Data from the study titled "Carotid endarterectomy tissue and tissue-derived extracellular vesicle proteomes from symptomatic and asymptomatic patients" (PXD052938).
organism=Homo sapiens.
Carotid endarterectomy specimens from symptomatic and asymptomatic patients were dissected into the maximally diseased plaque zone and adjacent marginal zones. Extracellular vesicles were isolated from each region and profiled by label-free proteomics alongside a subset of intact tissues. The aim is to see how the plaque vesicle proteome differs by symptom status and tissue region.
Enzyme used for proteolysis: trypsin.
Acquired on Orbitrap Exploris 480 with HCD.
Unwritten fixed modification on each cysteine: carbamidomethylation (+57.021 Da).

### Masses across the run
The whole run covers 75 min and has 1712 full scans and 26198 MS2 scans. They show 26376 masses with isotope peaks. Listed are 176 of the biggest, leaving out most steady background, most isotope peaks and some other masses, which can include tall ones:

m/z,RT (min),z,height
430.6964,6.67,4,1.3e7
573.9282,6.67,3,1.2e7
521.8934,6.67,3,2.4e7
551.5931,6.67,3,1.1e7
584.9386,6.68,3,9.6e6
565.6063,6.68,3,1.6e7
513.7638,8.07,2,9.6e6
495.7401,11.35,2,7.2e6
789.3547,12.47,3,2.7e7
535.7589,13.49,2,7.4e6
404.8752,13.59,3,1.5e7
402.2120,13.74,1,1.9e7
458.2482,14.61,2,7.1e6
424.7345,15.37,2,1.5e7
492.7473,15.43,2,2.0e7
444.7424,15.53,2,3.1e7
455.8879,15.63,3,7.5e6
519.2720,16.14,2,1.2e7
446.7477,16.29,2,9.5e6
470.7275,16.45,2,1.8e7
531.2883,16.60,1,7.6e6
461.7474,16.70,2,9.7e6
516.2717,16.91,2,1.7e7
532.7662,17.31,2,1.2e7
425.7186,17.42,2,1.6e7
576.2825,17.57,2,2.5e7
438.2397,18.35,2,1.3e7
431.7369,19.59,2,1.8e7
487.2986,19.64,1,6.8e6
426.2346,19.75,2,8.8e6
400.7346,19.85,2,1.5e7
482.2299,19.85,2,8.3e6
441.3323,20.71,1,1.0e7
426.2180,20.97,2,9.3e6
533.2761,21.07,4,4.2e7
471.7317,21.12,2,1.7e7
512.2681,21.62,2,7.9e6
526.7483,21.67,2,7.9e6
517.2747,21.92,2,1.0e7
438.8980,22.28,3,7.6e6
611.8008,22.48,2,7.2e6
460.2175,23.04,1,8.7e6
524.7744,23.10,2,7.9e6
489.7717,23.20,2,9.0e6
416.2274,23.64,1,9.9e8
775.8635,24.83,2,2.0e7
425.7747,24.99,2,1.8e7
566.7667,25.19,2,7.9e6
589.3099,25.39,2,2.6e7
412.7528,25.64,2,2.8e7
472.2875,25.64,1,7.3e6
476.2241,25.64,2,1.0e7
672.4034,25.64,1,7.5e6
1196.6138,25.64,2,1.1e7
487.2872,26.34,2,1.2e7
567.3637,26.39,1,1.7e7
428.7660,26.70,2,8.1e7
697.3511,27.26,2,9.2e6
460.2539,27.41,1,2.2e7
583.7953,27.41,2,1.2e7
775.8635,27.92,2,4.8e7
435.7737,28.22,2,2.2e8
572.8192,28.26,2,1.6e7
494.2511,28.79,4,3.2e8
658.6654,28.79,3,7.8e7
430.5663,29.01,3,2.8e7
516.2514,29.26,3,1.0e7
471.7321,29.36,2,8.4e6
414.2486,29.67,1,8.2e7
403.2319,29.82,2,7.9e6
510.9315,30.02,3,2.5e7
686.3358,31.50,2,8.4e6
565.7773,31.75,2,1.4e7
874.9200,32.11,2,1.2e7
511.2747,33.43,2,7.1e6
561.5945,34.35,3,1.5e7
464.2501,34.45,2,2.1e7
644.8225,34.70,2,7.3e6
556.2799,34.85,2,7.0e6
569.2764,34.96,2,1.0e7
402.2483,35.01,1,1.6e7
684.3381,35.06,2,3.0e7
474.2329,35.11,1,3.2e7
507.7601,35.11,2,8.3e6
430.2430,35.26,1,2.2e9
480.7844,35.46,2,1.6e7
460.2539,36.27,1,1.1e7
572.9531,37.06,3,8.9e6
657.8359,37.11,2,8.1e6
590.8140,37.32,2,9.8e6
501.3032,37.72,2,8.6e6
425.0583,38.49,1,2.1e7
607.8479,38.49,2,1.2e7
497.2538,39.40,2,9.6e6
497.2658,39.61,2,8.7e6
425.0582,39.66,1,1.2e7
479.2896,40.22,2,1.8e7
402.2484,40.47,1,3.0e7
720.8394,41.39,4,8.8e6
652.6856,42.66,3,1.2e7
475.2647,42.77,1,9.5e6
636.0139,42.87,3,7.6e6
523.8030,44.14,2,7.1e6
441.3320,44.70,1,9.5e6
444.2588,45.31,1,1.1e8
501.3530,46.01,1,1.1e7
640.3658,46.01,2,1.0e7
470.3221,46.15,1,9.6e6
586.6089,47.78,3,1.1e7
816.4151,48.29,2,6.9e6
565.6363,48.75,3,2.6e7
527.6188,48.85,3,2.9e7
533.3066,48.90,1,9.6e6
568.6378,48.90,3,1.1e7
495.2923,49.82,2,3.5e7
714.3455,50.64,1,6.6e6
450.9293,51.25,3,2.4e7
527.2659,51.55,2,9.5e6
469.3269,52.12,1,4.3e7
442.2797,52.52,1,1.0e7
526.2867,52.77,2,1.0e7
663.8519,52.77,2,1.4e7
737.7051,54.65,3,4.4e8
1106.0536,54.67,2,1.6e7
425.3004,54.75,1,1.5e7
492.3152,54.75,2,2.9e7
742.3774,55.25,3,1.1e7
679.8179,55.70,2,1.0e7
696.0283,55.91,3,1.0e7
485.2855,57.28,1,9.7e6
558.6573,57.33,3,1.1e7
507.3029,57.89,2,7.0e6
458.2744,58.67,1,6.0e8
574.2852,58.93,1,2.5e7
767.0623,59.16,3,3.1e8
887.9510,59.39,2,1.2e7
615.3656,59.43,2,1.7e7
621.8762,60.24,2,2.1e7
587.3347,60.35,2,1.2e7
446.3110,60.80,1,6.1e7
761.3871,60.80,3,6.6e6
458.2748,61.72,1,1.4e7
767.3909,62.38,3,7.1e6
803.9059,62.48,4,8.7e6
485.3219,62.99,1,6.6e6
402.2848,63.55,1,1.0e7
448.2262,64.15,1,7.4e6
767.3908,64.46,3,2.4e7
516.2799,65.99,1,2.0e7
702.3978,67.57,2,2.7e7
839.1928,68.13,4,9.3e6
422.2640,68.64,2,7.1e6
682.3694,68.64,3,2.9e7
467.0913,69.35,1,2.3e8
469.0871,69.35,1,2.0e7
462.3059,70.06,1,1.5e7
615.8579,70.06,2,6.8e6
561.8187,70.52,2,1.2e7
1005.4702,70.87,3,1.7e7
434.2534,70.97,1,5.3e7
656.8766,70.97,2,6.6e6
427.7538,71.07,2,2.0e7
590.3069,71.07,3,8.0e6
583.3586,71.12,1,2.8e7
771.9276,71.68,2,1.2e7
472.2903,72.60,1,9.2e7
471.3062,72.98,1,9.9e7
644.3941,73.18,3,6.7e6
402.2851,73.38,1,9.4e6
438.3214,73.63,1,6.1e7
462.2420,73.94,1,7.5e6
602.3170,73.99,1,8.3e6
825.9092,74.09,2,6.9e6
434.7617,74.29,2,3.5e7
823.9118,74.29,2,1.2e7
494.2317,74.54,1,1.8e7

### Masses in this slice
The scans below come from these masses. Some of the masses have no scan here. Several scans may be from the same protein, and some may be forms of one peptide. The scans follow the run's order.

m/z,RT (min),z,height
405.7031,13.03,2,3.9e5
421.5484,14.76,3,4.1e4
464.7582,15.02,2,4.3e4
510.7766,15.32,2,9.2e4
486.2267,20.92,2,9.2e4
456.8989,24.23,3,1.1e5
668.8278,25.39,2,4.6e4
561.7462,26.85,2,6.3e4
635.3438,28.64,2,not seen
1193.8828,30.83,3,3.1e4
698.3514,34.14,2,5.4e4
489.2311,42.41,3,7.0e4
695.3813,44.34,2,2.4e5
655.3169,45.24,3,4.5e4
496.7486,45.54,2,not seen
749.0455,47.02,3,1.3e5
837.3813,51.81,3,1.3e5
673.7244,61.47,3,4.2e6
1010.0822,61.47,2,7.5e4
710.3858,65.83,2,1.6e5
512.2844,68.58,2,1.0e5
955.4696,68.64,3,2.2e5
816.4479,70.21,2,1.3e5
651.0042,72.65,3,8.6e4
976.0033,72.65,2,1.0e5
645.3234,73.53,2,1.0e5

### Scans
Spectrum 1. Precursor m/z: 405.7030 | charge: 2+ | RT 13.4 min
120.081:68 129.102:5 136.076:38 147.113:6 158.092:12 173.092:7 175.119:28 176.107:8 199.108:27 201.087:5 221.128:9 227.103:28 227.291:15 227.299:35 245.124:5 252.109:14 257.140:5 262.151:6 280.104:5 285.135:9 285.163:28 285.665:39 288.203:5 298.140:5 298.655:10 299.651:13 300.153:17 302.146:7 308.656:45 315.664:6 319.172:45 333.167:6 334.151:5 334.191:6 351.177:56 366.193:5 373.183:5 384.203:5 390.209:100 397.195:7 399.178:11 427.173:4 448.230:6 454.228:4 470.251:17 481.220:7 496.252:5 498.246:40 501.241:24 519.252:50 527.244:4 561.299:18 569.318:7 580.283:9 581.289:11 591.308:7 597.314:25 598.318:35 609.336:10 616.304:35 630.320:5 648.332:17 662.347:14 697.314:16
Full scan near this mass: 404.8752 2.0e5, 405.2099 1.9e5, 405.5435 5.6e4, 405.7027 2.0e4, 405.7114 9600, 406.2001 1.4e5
Proposed sequence: IGENYSK
Certainty: more likely than not, 70%
Alternative assignments: GINESYK [less likely, 15%]; another sequence or form [less likely, 15%]
Protein: Rho GTPase-activating protein SYDE2 (SYDE2, Q5VT97), if the peptide is right
Peak assignments (best match): 147.113: y1; 697.314: y6; 300.153: b3; 129.102: y1-H2O; 397.195: precursor-NH3++; 136.076: immonium Y
Probably mixed in: VNHFVPEAGSR (3+), giving 175.119: y1; 262.151: y2; 319.172: y3; 351.177: b3; 390.209: y4; 498.246: b4; 519.252: y5; 597.314: b5; 616.304: y6

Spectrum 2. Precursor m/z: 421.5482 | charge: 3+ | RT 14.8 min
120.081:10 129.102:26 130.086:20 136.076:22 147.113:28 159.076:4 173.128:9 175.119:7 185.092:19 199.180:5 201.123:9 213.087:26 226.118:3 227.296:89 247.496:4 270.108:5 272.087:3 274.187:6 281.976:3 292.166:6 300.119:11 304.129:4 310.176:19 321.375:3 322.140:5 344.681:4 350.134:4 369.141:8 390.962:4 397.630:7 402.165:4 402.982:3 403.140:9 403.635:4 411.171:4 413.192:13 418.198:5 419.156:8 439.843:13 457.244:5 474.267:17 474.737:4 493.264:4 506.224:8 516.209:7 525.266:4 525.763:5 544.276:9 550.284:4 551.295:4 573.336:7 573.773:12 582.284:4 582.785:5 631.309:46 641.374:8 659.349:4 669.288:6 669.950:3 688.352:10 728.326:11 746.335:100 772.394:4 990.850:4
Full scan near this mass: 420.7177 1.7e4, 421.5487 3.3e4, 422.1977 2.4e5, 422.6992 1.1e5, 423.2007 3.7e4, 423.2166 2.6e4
Proposed sequence: VNTLM(ox)HYNVR
Certainty: highly likely, 90%
Alternative assignments: none in contention
Protein: Plexin-B2 (PLXNB2, O15031)
Peak assignments: 175.119: y1; 274.187: y2; 551.295: y4; 688.352: y5; 344.681: y5++; 418.198: y6++; 474.737: y7++; 525.266: y8++; 582.284: y9++; 493.264: y8-CH4SO++; 550.284: y9-CH4SO++; 573.773: y9-NH3++; 136.076: immonium Y; 525.763: y8++ isotope; 582.785: y9++ isotope

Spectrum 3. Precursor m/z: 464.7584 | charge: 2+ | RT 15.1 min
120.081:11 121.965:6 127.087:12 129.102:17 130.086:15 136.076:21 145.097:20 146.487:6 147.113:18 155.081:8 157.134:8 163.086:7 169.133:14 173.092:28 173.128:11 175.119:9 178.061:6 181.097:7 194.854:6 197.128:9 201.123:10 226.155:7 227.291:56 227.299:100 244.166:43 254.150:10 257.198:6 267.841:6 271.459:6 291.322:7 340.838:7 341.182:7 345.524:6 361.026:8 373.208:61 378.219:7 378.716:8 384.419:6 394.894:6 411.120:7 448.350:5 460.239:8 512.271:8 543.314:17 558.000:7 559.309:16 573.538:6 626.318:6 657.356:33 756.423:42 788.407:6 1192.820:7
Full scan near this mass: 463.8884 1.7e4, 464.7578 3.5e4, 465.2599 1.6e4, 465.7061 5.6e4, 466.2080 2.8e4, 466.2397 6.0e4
Proposed sequence: ATVNGLPEK
Certainty: almost certain, 98%
Alternative assignments: none in contention
Protein: Leukocyte-associated immunoglobulin-like receptor 1 (LAIR1, Q6GTX8)
Peak assignments: 147.113: y1; 373.208: y3; 543.314: y5; 657.356: y6; 756.423: y7; 378.716: y7++; 173.092: b2; 129.102: y1-H2O; 130.086: y1-NH3; 155.081: b2-H2O; 254.150: b3-H2O; 145.097: a2; 244.166: a3

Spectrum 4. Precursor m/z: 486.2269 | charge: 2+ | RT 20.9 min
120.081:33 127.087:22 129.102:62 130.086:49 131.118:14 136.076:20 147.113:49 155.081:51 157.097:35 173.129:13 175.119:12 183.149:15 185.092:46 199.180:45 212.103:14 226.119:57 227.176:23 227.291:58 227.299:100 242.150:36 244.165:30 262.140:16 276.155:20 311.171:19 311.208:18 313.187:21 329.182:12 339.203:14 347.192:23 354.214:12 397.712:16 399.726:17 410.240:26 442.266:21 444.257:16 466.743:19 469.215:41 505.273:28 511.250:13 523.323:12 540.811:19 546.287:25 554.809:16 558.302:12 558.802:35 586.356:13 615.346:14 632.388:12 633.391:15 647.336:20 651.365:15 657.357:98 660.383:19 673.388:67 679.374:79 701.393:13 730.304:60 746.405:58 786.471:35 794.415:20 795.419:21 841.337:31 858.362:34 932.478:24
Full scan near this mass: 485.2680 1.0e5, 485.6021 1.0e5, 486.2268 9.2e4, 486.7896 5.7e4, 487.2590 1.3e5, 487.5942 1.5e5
Proposed sequence: IQDW(kyn)YDK
Certainty: highly likely, 85%
Alternative assignments: another sequence or form [less likely, 15%]
Protein: Keratin, type I cytoskeletal 9 (KRT9, P35527) (or a close relative)
Peak assignments: 147.113: y1; 262.140: y2; 730.304: y5; 858.362: y6; 242.150: b2; 129.102: y1-H2O; 130.086: y1-NH3; 841.337: y6-NH3; 329.182: a3; 136.076: immonium Y

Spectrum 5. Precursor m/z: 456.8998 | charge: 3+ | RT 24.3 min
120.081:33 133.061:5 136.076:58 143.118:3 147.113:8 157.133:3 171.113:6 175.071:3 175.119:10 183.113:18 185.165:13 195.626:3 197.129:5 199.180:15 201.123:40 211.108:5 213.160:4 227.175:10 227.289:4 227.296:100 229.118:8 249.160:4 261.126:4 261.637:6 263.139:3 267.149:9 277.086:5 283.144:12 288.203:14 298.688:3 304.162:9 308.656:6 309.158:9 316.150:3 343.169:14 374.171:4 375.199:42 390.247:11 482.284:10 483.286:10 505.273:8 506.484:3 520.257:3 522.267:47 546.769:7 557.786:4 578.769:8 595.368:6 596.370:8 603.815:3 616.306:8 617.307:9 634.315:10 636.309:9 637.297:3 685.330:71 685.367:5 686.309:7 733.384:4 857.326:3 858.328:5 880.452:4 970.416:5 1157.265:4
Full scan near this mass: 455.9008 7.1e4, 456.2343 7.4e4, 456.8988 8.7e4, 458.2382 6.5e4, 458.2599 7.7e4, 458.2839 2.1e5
Proposed sequence: VLM(ox)EFVEN(deam)SRK
Certainty: more likely than not, 80%
Alternative assignments: another sequence or form [less likely, 20%]
Protein: Choline transporter-like protein 1 (SLC44A1, Q8WWI5), if the peptide is right
Peak assignments: 147.113: y1; 390.247: y3; 195.626: y3++; 505.273: y4; 634.315: y5; 733.384: y6; 880.452: y7; 578.769: y9++; 213.160: b2; 636.309: b5; 616.306: y5-H2O; 308.656: y5-H2O++; 546.769: y9-CH4SO++; 185.165: a2; 120.081: immonium F

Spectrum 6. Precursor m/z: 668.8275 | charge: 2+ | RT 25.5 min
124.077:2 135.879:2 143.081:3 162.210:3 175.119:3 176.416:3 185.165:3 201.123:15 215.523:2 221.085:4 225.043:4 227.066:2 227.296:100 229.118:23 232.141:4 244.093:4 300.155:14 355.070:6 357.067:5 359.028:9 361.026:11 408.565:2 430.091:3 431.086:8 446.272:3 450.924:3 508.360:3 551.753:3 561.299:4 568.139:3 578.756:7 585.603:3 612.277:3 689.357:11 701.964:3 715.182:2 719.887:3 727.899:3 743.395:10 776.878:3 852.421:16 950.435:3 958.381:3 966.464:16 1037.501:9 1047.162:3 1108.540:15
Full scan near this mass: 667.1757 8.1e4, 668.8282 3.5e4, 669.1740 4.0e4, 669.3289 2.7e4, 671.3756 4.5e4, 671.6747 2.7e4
Proposed sequence: VEAANYQDTIGR
Certainty: almost certain, 99%
Alternative assignments: none in contention
Protein: Vimentin (VIM, P08670)
Peak assignments: 175.119: y1; 232.141: y2; 446.272: y4; 561.299: y5; 689.357: y6; 852.421: y7; 966.464: y8; 1037.501: y9; 1108.540: y10; 229.118: b2; 300.155: b3; 201.123: a2

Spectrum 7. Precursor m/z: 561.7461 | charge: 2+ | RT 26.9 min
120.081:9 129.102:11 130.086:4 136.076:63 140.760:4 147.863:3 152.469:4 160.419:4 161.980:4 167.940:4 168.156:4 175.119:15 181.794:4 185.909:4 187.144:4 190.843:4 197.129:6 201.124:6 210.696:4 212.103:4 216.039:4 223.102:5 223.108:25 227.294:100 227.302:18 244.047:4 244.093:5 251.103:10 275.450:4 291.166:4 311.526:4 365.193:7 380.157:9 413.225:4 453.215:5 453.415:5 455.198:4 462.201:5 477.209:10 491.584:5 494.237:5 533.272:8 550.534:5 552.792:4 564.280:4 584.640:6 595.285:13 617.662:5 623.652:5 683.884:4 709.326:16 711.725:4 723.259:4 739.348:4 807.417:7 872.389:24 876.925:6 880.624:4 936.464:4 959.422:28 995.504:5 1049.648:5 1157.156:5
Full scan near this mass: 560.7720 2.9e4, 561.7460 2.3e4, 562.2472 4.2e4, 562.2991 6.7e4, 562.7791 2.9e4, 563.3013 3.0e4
Proposed sequence: YSYNTEW(kyn)R
Certainty: highly likely, 90%
Alternative assignments: none in contention
Protein: Transmembrane protein 43 (TMEM43, Q9BTV4)
Peak assignments: 175.119: y1; 365.193: y2; 494.237: y3; 595.285: y4; 709.326: y5; 872.389: y6; 959.422: y7; 251.103: b2; 477.209: y3-NH3; 223.108: a2; 136.076: immonium Y

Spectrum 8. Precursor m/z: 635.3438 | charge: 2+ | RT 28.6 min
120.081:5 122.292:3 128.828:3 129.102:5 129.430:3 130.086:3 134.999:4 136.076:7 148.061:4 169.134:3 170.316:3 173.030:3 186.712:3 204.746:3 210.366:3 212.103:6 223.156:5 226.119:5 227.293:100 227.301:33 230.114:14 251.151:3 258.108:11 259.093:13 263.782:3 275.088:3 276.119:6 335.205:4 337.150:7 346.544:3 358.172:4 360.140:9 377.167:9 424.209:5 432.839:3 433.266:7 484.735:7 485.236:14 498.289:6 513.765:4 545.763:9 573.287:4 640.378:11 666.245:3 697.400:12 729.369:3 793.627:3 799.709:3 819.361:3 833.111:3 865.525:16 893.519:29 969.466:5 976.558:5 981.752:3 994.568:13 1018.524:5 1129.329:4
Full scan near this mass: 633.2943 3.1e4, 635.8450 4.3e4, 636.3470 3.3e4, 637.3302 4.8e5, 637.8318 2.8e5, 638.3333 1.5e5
Proposed sequence: LREQLGPVTQE
Certainty: almost certain, 99%
Alternative assignments: none in contention
Protein: Apolipoprotein A-I (APOA1, P02647)
Peak assignments: 148.061: y1; 276.119: y2; 377.167: y3; 573.287: y5; 640.378: b5; 697.400: b6; 893.519: b8; 994.568: b9; 258.108: y2-H2O; 259.093: y2-NH3; 360.140: y3-NH3; 976.558: b9-H2O; 865.525: a8

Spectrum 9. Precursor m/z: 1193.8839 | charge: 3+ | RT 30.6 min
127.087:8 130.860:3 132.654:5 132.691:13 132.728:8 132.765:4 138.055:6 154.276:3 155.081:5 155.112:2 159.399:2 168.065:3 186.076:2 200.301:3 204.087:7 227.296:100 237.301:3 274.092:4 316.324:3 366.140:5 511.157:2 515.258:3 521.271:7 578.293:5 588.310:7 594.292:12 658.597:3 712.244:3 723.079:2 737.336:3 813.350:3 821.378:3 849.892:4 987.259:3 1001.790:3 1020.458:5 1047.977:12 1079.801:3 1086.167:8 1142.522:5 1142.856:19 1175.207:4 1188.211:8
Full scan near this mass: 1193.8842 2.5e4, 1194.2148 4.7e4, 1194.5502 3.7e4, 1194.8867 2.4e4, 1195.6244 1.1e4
Proposed sequence: GPP(ox)GPVGP(ox)PGSNGPVGEP(ox)GPEGPAGNDGTP(ox)GRDGAVGER
Certainty: less likely, 20%
Alternative assignments: GPPGP(ox)VGPP(ox)GSNGPVGEP(ox)GPEGPAGNDGTP(ox)GRDGAVGER [less likely, 20%]; another sequence or form [about even, 60%]
Protein: Collagen alpha-2(V) chain (COL5A2, P05997), if the peptide is right
Peak assignments (best match): 588.310: y6; 515.258: y10++; 594.292: y12++; 737.336: y15++; 821.378: y17++; 849.892: y18++; 1047.977: y22++; 1142.522: y37+++; 155.081: b2; 521.271: b6; 578.293: b7; 127.087: a2; 1188.211: precursor-NH3+++; 1142.856: y37+++ isotope

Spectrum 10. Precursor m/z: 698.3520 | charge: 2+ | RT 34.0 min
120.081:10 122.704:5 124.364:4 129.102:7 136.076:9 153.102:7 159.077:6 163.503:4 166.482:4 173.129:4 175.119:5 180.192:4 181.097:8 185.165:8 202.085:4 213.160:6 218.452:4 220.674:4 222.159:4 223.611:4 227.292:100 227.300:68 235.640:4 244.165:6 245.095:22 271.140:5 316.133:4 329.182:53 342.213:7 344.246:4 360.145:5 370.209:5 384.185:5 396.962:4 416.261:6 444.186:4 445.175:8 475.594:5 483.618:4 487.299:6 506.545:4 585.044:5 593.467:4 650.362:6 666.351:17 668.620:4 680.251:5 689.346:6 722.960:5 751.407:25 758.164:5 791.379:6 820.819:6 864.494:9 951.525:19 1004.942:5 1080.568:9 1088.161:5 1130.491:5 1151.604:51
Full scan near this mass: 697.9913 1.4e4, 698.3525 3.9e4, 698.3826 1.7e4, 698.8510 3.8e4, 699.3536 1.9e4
Proposed sequence: PM(ox)AESITYAAVAR
Certainty: more likely than not, 80%
Alternative assignments: P(ox)MAESITYAAVAR [less likely, 20%]
Protein: Leukocyte-associated immunoglobulin-like receptor 1 (LAIR1, Q6GTX8)
Peak assignments (best match): 175.119: y1; 416.261: y4; 487.299: y5; 650.362: y6; 751.407: y7; 864.494: y8; 951.525: y9; 1080.568: y10; 1151.604: y11; 245.095: b2; 316.133: b3; 445.175: b4; 181.097: b2-CH4SO; 666.351: precursor-CH4SO++; 689.346: precursor-H2O++; 136.076: immonium Y

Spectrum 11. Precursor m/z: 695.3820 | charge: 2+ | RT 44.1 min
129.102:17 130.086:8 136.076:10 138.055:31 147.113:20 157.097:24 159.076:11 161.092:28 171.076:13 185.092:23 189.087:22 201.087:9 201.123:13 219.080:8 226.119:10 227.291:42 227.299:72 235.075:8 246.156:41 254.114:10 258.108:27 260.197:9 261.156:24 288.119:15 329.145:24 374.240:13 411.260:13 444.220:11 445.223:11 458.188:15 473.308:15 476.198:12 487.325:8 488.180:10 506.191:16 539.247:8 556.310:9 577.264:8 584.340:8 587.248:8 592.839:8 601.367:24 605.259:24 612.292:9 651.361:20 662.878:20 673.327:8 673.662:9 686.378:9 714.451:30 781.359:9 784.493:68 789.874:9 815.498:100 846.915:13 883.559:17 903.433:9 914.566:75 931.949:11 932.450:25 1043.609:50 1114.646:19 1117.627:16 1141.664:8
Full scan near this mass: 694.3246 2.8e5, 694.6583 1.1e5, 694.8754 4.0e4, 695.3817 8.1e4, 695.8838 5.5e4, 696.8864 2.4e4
Proposed sequence: TSSAEVTIQNVIK
Certainty: almost certain, 99%
Alternative assignments: none in contention
Protein: Adhesion G protein-coupled receptor E5 (ADGRE5, P48960)
Peak assignments: 147.113: y1; 260.197: y2; 473.308: y4; 601.367: y5; 714.451: y6; 815.498: y7; 914.566: y8; 1043.609: y9; 1114.646: y10; 189.087: b2; 476.198: b5; 129.102: y1-H2O; 130.086: y1-NH3; 584.340: y5-NH3; 171.076: b2-H2O; 258.108: b3-H2O; 329.145: b4-H2O; 458.188: b5-H2O; 161.092: a2; 686.378: precursor-H2O++; 159.076: SA internal; 201.087: AE internal; 201.123: VT internal; 288.119: SAE internal

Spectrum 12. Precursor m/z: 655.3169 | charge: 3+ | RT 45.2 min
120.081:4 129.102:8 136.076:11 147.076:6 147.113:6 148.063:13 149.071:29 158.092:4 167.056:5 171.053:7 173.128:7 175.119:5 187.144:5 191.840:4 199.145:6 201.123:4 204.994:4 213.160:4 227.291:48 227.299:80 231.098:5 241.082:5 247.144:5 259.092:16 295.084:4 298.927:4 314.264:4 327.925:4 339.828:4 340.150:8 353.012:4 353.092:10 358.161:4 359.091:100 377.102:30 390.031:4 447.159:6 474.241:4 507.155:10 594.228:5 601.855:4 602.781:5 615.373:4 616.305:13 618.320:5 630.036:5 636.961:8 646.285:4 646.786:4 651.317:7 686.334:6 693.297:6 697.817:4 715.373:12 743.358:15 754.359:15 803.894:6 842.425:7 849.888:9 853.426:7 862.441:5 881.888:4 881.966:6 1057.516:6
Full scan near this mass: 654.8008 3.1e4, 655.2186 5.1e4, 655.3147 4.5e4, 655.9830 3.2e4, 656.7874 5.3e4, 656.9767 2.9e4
Proposed sequence: EEVVLW(kyn)M(ox)NTVGPYHNR
Certainty: highly likely, 90%
Alternative assignments: none in contention
Protein: Transmembrane 9 superfamily member 3 (TM9SF3, Q9HD45)
Peak assignments: 175.119: y1; 686.334: y5; 743.358: y6; 842.425: y7; 1057.516: y9; 602.781: y10++; 697.817: y11++; 754.359: y12++; 803.894: y13++; 853.426: y14++; 259.092: b2; 358.161: b3; 158.092: y1-NH3; 241.082: b2-H2O; 340.150: b3-H2O; 231.098: a2; 136.076: immonium Y

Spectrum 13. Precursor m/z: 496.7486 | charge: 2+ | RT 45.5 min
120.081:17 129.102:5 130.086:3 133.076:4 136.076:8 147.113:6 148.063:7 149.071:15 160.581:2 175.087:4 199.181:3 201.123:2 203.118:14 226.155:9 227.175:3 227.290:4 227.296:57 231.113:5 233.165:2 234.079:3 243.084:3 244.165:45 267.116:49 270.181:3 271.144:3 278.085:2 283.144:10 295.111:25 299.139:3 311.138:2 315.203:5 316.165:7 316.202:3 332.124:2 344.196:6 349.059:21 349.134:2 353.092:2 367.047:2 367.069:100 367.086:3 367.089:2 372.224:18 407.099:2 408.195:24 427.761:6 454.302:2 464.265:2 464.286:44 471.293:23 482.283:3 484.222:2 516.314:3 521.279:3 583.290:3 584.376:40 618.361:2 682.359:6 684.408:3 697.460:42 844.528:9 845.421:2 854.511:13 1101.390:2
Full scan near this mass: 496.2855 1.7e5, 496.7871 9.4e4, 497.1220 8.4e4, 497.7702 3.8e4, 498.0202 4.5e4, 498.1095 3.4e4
Proposed sequence: FYVVM(ox)W(kyn)K
Certainty: about even, 40%
Alternative assignments: another sequence or form [about even, 60%]
Protein: Thrombospondin-1 (THBS1, P07996) (or a close relative), if the peptide is right
Peak assignments: 147.113: y1; 484.222: y3; 583.290: y4; 682.359: y5; 845.421: y6; 311.138: b2; 129.102: y1-H2O; 130.086: y1-NH3; 618.361: y5-CH4SO; 283.144: a2; 120.081: immonium F; 136.076: immonium Y

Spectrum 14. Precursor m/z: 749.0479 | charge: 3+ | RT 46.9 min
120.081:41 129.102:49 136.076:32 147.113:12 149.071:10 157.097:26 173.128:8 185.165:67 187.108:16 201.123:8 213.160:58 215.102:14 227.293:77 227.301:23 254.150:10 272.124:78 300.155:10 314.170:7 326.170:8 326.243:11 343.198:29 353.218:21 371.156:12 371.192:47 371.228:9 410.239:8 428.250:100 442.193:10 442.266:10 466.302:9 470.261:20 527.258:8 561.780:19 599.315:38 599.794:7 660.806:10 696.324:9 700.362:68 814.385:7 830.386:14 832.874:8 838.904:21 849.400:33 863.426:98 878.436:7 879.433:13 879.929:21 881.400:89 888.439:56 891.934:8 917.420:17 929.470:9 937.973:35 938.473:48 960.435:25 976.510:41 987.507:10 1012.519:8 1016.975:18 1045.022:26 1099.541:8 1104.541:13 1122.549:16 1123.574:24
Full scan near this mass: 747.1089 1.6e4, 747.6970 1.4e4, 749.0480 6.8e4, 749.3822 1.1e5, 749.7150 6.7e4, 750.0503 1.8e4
Proposed sequence: GVDVVVGGHSNTFLYTGNPPSK
Certainty: almost certain, 99%
Alternative assignments: none in contention
Protein: 5'-nucleotidase (NT5E, P21589)
Peak assignments: 147.113: y1; 428.250: y4; 599.315: y6; 700.362: y7; 863.426: y8; 976.510: y9; 1123.574: y10; 838.904: y16++; 888.439: y17++; 937.973: y18++; 987.507: y19++; 1045.022: y20++; 157.097: b2; 272.124: b3; 371.192: b4; 470.261: b5; 1122.549: b12; 561.780: b12++; 314.170: y3-NH3; 410.239: y4-H2O; 830.386: y16-NH3++; 879.433: y17-H2O++; 879.929: y17-NH3++; 1104.541: b12-H2O; 129.102: a2; 343.198: a4; 442.266: a5; 187.108: VD-CO internal; 215.102: VD internal; 120.081: immonium F; 136.076: immonium Y; 938.473: y18++ isotope

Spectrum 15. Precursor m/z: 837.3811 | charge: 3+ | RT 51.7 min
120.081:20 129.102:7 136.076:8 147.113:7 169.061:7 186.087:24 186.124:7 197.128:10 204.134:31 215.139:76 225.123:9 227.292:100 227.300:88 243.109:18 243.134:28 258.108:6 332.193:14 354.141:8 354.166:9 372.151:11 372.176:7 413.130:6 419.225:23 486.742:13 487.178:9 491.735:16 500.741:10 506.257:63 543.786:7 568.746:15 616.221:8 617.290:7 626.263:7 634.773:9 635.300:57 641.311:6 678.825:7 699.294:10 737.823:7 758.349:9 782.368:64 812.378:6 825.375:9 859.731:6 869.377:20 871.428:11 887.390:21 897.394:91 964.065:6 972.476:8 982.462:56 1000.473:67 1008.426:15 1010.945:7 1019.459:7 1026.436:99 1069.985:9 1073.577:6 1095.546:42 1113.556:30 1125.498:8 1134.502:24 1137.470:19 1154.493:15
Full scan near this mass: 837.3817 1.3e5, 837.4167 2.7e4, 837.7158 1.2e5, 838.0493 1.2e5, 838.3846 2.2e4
Proposed sequence: EIETYHNLLEGGQEDFESSGAGK
Certainty: almost certain, 99%
Alternative assignments: none in contention
Protein: Keratin, type I cytoskeletal 9 (KRT9, P35527) (or a close relative)
Peak assignments: 147.113: y1; 204.134: y2; 332.193: y4; 419.225: y5; 506.257: y6; 635.300: y7; 782.368: y8; 897.394: y9; 1026.436: y10; 1154.493: y11; 634.773: y13++; 699.294: y14++; 812.378: y16++; 1019.459: y19++; 1069.985: y20++; 1134.502: y21++; 243.134: b2; 372.176: b3; 887.390: b7; 1000.473: b8; 500.741: b8++; 1113.556: b9; 678.825: b12++; 129.102: y1-H2O; 186.124: y2-H2O; 617.290: y7-H2O; 1008.426: y10-H2O; 1137.470: y11-NH3; 568.746: y11-H2O++; 626.263: y13-NH3++; 1010.945: y19-NH3++; 1125.498: y21-H2O++; 225.123: b2-H2O; 354.166: b3-H2O; 869.377: b7-H2O; 982.462: b8-H2O; 491.735: b8-H2O++; 1095.546: b9-H2O; 641.311: b11-H2O++; 215.139: a2; 972.476: a8; 186.087: GQ internal; 243.109: GGQ internal; 258.108: QE internal; 372.151: EGGQ internal; 120.081: immonium F; 136.076: immonium Y

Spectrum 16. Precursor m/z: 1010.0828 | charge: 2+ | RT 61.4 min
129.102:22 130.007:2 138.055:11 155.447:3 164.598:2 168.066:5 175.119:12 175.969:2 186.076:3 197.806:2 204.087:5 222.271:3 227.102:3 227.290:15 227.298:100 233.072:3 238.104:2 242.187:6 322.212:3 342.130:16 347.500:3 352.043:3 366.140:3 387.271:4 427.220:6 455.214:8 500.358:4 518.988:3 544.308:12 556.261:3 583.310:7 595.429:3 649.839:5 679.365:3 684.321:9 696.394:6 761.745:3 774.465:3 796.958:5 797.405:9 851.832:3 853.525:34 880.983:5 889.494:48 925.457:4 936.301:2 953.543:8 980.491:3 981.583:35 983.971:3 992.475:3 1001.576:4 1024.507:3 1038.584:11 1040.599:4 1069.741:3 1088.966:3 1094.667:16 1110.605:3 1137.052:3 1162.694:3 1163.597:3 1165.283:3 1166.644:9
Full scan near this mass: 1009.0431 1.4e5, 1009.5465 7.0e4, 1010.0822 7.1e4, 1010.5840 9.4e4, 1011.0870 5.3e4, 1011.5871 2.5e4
Proposed sequence: LKPEDITQIQPQQLVLR
Certainty: almost certain, 99%
Alternative assignments: none in contention
Protein: Integrin beta-1 (ITGB1, P05556)
Peak assignments: 175.119: y1; 387.271: y3; 500.358: y4; 853.525: y7; 981.583: y8; 1094.667: y9; 889.494: y15++; 953.543: y16++; 242.187: b2; 583.310: b5; 696.394: b6; 1038.584: b9; 1166.644: b10; 880.983: y15-NH3++; 322.212: b3-NH3; 679.365: b6-NH3; 1001.576: precursor-NH3++; 342.130: PED internal; 455.214: PEDI internal; 556.261: PEDIT internal; 684.321: PEDITQ internal

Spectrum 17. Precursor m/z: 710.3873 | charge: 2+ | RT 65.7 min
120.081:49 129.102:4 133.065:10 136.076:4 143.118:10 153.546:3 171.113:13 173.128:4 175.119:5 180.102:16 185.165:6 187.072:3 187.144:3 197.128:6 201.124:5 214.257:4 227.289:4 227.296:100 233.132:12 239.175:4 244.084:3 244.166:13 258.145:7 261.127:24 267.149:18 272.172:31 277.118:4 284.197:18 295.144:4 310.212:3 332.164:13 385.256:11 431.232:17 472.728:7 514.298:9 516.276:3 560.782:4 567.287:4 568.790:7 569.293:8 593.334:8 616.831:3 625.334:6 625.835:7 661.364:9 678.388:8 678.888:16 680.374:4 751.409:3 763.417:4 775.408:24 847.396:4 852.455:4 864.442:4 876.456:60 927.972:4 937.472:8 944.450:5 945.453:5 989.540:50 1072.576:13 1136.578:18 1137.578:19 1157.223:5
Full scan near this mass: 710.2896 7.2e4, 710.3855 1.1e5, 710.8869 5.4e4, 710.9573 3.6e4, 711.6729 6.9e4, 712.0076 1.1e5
Proposed sequence: VAIM(ox)ITNFELPR
Certainty: almost certain, 99%
Alternative assignments: none in contention
Protein: Anoctamin-6 (ANO6, Q4KMQ2)
Peak assignments: 175.119: y1; 272.172: y2; 385.256: y3; 514.298: y4; 661.364: y5; 775.408: y6; 876.456: y7; 989.540: y8; 1136.578: y9; 568.790: y9++; 625.334: y10++; 171.113: b2; 284.197: b3; 431.232: b4; 1072.576: y9-CH4SO; 593.334: y10-CH4SO++; 143.118: a2; 678.388: precursor-CH4SO++; 233.132: IM(ox)-CO internal; 261.127: IM(ox) internal; 277.118: FE internal; 332.164: AIM(ox) internal; 120.081: immonium F; 569.293: y9++ isotope; 625.835: y10++ isotope; 1137.578: y9 isotope

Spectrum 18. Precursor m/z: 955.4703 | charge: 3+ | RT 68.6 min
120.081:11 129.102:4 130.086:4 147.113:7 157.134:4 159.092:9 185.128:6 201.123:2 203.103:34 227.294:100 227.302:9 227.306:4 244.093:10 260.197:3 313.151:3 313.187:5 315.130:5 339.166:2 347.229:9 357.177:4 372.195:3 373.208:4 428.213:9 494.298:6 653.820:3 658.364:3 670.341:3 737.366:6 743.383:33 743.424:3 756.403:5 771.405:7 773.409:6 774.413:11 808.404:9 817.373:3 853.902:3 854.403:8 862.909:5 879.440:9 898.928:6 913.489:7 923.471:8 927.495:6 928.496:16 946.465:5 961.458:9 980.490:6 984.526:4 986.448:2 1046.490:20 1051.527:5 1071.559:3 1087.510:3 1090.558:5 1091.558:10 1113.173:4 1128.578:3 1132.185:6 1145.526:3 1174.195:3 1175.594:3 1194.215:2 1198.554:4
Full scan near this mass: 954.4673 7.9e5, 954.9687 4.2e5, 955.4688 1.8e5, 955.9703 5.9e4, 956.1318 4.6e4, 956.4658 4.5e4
Proposed sequence: GFTGLQGLP(ox)GPP(ox)GPNGEQGSAGIP(ox)GPFGPR
Certainty: less likely, 15%
Alternative assignments: GFTGLQGLPGP(ox)P(ox)GPNGEQGSAGIP(ox)GPFGPR [less likely, 10%]; GFTGLQGLPGPP(ox)GP(ox)NGEQGSAGIP(ox)GPFGPR [less likely, 10%]; another sequence or form [more likely than not, 65%]
Protein: Collagen alpha-2(V) chain (COL5A2, P05997), if the peptide is right
Peak assignments (best match): 743.383: y7; 372.195: y7++; 913.489: y9; 984.526: y10; 1071.559: y11; 1128.578: y12; 774.413: b8; 756.403: b8-H2O; 120.081: immonium F

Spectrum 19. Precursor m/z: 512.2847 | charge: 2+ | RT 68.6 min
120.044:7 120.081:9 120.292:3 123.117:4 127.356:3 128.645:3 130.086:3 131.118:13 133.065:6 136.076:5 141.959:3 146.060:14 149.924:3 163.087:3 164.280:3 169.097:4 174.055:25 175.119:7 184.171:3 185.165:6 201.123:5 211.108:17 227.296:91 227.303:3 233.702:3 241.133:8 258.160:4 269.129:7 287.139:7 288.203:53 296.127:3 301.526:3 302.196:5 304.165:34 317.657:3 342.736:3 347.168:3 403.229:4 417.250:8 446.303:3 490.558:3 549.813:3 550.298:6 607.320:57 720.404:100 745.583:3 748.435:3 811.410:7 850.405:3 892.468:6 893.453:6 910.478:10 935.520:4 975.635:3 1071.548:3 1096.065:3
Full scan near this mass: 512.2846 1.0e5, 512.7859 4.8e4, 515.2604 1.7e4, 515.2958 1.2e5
Proposed sequence: LW(kyn)LGFDLR
Certainty: highly likely, 90%
Alternative assignments: none in contention
Protein: Glutathione hydrolase 5 proenzyme (GGT5, P36269)
Peak assignments: 175.119: y1; 288.203: y2; 403.229: y3; 550.298: y4; 607.320: y5; 720.404: y6; 910.478: y7; 304.165: b2; 417.250: b3; 892.468: y7-H2O; 893.453: y7-NH3; 120.081: immonium F

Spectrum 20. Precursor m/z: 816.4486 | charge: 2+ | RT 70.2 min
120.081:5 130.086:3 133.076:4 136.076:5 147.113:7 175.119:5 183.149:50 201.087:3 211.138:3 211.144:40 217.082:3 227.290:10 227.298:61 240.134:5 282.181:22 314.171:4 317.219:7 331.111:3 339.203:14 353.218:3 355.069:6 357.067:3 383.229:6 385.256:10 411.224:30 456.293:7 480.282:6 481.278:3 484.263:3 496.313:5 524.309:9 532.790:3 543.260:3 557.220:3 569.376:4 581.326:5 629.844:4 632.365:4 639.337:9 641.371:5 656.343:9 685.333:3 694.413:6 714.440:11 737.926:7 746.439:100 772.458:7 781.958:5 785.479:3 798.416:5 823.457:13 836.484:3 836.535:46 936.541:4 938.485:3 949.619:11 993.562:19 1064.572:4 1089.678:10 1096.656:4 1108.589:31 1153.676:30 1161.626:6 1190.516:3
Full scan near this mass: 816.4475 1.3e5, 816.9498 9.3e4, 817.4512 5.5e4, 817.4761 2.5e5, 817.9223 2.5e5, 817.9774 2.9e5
Proposed sequence: PLAEIDGIELTYGIK
Certainty: almost certain, 99%
Alternative assignments: none in contention
Protein: Tenascin (TNC, P24821)
Peak assignments: 147.113: y1; 317.219: y3; 480.282: y4; 581.326: y5; 694.413: y6; 823.457: y7; 936.541: y8; 993.562: y9; 1108.589: y10; 211.144: b2; 282.181: b3; 411.224: b4; 524.309: b5; 639.337: b6; 938.485: b9; 130.086: y1-NH3; 183.149: a2; 383.229: a4; 496.313: a5; 314.171: LAE internal; 136.076: immonium Y

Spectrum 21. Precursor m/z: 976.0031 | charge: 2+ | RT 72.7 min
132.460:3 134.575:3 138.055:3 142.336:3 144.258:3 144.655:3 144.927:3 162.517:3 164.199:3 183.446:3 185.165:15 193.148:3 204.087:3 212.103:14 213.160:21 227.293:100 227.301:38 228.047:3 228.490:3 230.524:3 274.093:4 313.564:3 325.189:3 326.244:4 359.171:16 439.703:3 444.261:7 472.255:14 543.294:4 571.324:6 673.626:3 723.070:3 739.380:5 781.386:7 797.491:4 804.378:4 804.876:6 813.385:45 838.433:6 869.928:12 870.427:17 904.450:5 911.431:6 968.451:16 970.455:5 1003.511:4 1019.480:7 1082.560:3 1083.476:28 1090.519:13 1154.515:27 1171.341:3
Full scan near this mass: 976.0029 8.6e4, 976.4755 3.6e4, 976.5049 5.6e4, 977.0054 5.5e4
Proposed sequence: VILPNFLAN(deam)GGDGFQM(ox)IK
Certainty: highly likely, 90%
Alternative assignments: none in contention
Protein: 5'-nucleotidase (NT5E, P21589)
Peak assignments: 739.380: y6; 911.431: y8; 968.451: y9; 1083.476: y10; 1154.515: y11; 813.385: y15++; 869.928: y16++; 213.160: b2; 326.244: b3; 797.491: b7; 904.450: y9-CH4SO; 1019.480: y10-CH4SO; 1090.519: y11-CH4SO; 781.386: y15-CH4SO++; 804.378: y15-H2O++; 804.876: y15-NH3++; 185.165: a2; 325.189: LPN internal; 359.171: PNF internal; 472.255: LPNF internal; 543.294: PNFLA internal; 870.427: y16++ isotope

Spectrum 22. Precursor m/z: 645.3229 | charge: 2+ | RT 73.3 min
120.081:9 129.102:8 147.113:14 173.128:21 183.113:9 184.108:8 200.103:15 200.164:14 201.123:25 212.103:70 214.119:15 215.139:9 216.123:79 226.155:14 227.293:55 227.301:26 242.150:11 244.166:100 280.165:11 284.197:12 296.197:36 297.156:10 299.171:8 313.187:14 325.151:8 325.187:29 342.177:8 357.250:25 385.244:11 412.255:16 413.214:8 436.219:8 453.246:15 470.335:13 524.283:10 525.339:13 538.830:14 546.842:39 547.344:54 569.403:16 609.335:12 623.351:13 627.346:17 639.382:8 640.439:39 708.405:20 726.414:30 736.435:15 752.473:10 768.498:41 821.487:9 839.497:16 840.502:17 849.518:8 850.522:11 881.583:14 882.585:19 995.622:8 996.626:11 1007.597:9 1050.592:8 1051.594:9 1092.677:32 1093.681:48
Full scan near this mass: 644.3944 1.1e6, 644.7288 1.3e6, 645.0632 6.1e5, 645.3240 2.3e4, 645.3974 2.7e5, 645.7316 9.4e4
Proposed sequence: SPKGKEVEDGDK via the M+1 peak
Certainty: less likely, 35%
Alternative assignments: another sequence or form [more likely than not, 65%]
Protein: Cullin-4A (CUL4A, Q13619), if the peptide is right
Peak assignments: 147.113: y1; 313.187: b3; 627.346: b6; 726.414: b7; 129.102: y1-H2O; 609.335: b6-H2O; 708.405: b7-H2O

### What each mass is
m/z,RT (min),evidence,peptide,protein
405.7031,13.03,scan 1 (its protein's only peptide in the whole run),IGENYSK (uncertain),"SYDE2, if the peptide is right (rests on one peptide)"
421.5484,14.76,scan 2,VNTLM(ox)HYNVR,PLXNB2
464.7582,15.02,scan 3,ATVNGLPEK,LAIR1
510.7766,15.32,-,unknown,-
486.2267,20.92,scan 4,IQDW(kyn)YDK,KRT9 (or a close relative)
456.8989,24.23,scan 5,VLM(ox)EFVEN(deam)SRK (uncertain),"SLC44A1, if the peptide is right"
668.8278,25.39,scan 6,VEAANYQDTIGR,VIM
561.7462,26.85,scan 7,YSYNTEW(kyn)R,TMEM43
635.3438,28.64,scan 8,LREQLGPVTQE,APOA1
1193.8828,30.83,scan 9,GPP(ox)GPVGP(ox)PGSNGPVGEP(ox)GPEGPAGNDGTP(ox)GRDGAVGER (only a guess),"COL5A2, if the peptide is right"
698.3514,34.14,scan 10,PM(ox)AESITYAAVAR (site uncertain),LAIR1
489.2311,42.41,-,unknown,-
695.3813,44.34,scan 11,TSSAEVTIQNVIK,ADGRE5
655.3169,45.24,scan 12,EEVVLW(kyn)M(ox)NTVGPYHNR,TM9SF3
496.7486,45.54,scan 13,FYVVM(ox)W(kyn)K (only a guess),"THBS1 (or a close relative), if the peptide is right"
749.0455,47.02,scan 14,GVDVVVGGHSNTFLYTGNPPSK,NT5E
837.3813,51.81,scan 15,EIETYHNLLEGGQEDFESSGAGK,KRT9 (or a close relative)
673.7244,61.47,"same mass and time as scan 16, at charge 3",LKPEDITQIQPQQLVLR,ITGB1
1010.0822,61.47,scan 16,LKPEDITQIQPQQLVLR,ITGB1
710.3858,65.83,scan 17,VAIM(ox)ITNFELPR,ANO6
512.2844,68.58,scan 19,LW(kyn)LGFDLR,GGT5
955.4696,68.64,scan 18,GFTGLQGLP(ox)GPP(ox)GPNGEQGSAGIP(ox)GPFGPR (only a guess),"COL5A2, if the peptide is right"
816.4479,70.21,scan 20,PLAEIDGIELTYGIK,TNC
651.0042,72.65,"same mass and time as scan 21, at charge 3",VILPNFLAN(deam)GGDGFQM(ox)IK,NT5E
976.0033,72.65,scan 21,VILPNFLAN(deam)GGDGFQM(ox)IK,NT5E
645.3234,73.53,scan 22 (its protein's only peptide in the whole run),SPKGKEVEDGDK via the M+1 peak (only a guess),"CUL4A, if the peptide is right (rests on one peptide)"

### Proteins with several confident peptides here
- Scans 3 and 10: 2 peptides of Leukocyte-associated immunoglobulin-like receptor 1 (LAIR1, Q6GTX8). These scans cover residues 224-232 and 274-286 of its 287 residues.
- Scans 4 and 15: 2 peptides of Keratin, type I cytoskeletal 9 (KRT9, P35527). These scans cover residues 185-191 and 450-472 of its 623 residues.
- Scans 14 and 21: 2 peptides of 5'-nucleotidase (NT5E, P21589). These scans cover residues 235-256 and 495-512 of its 574 residues.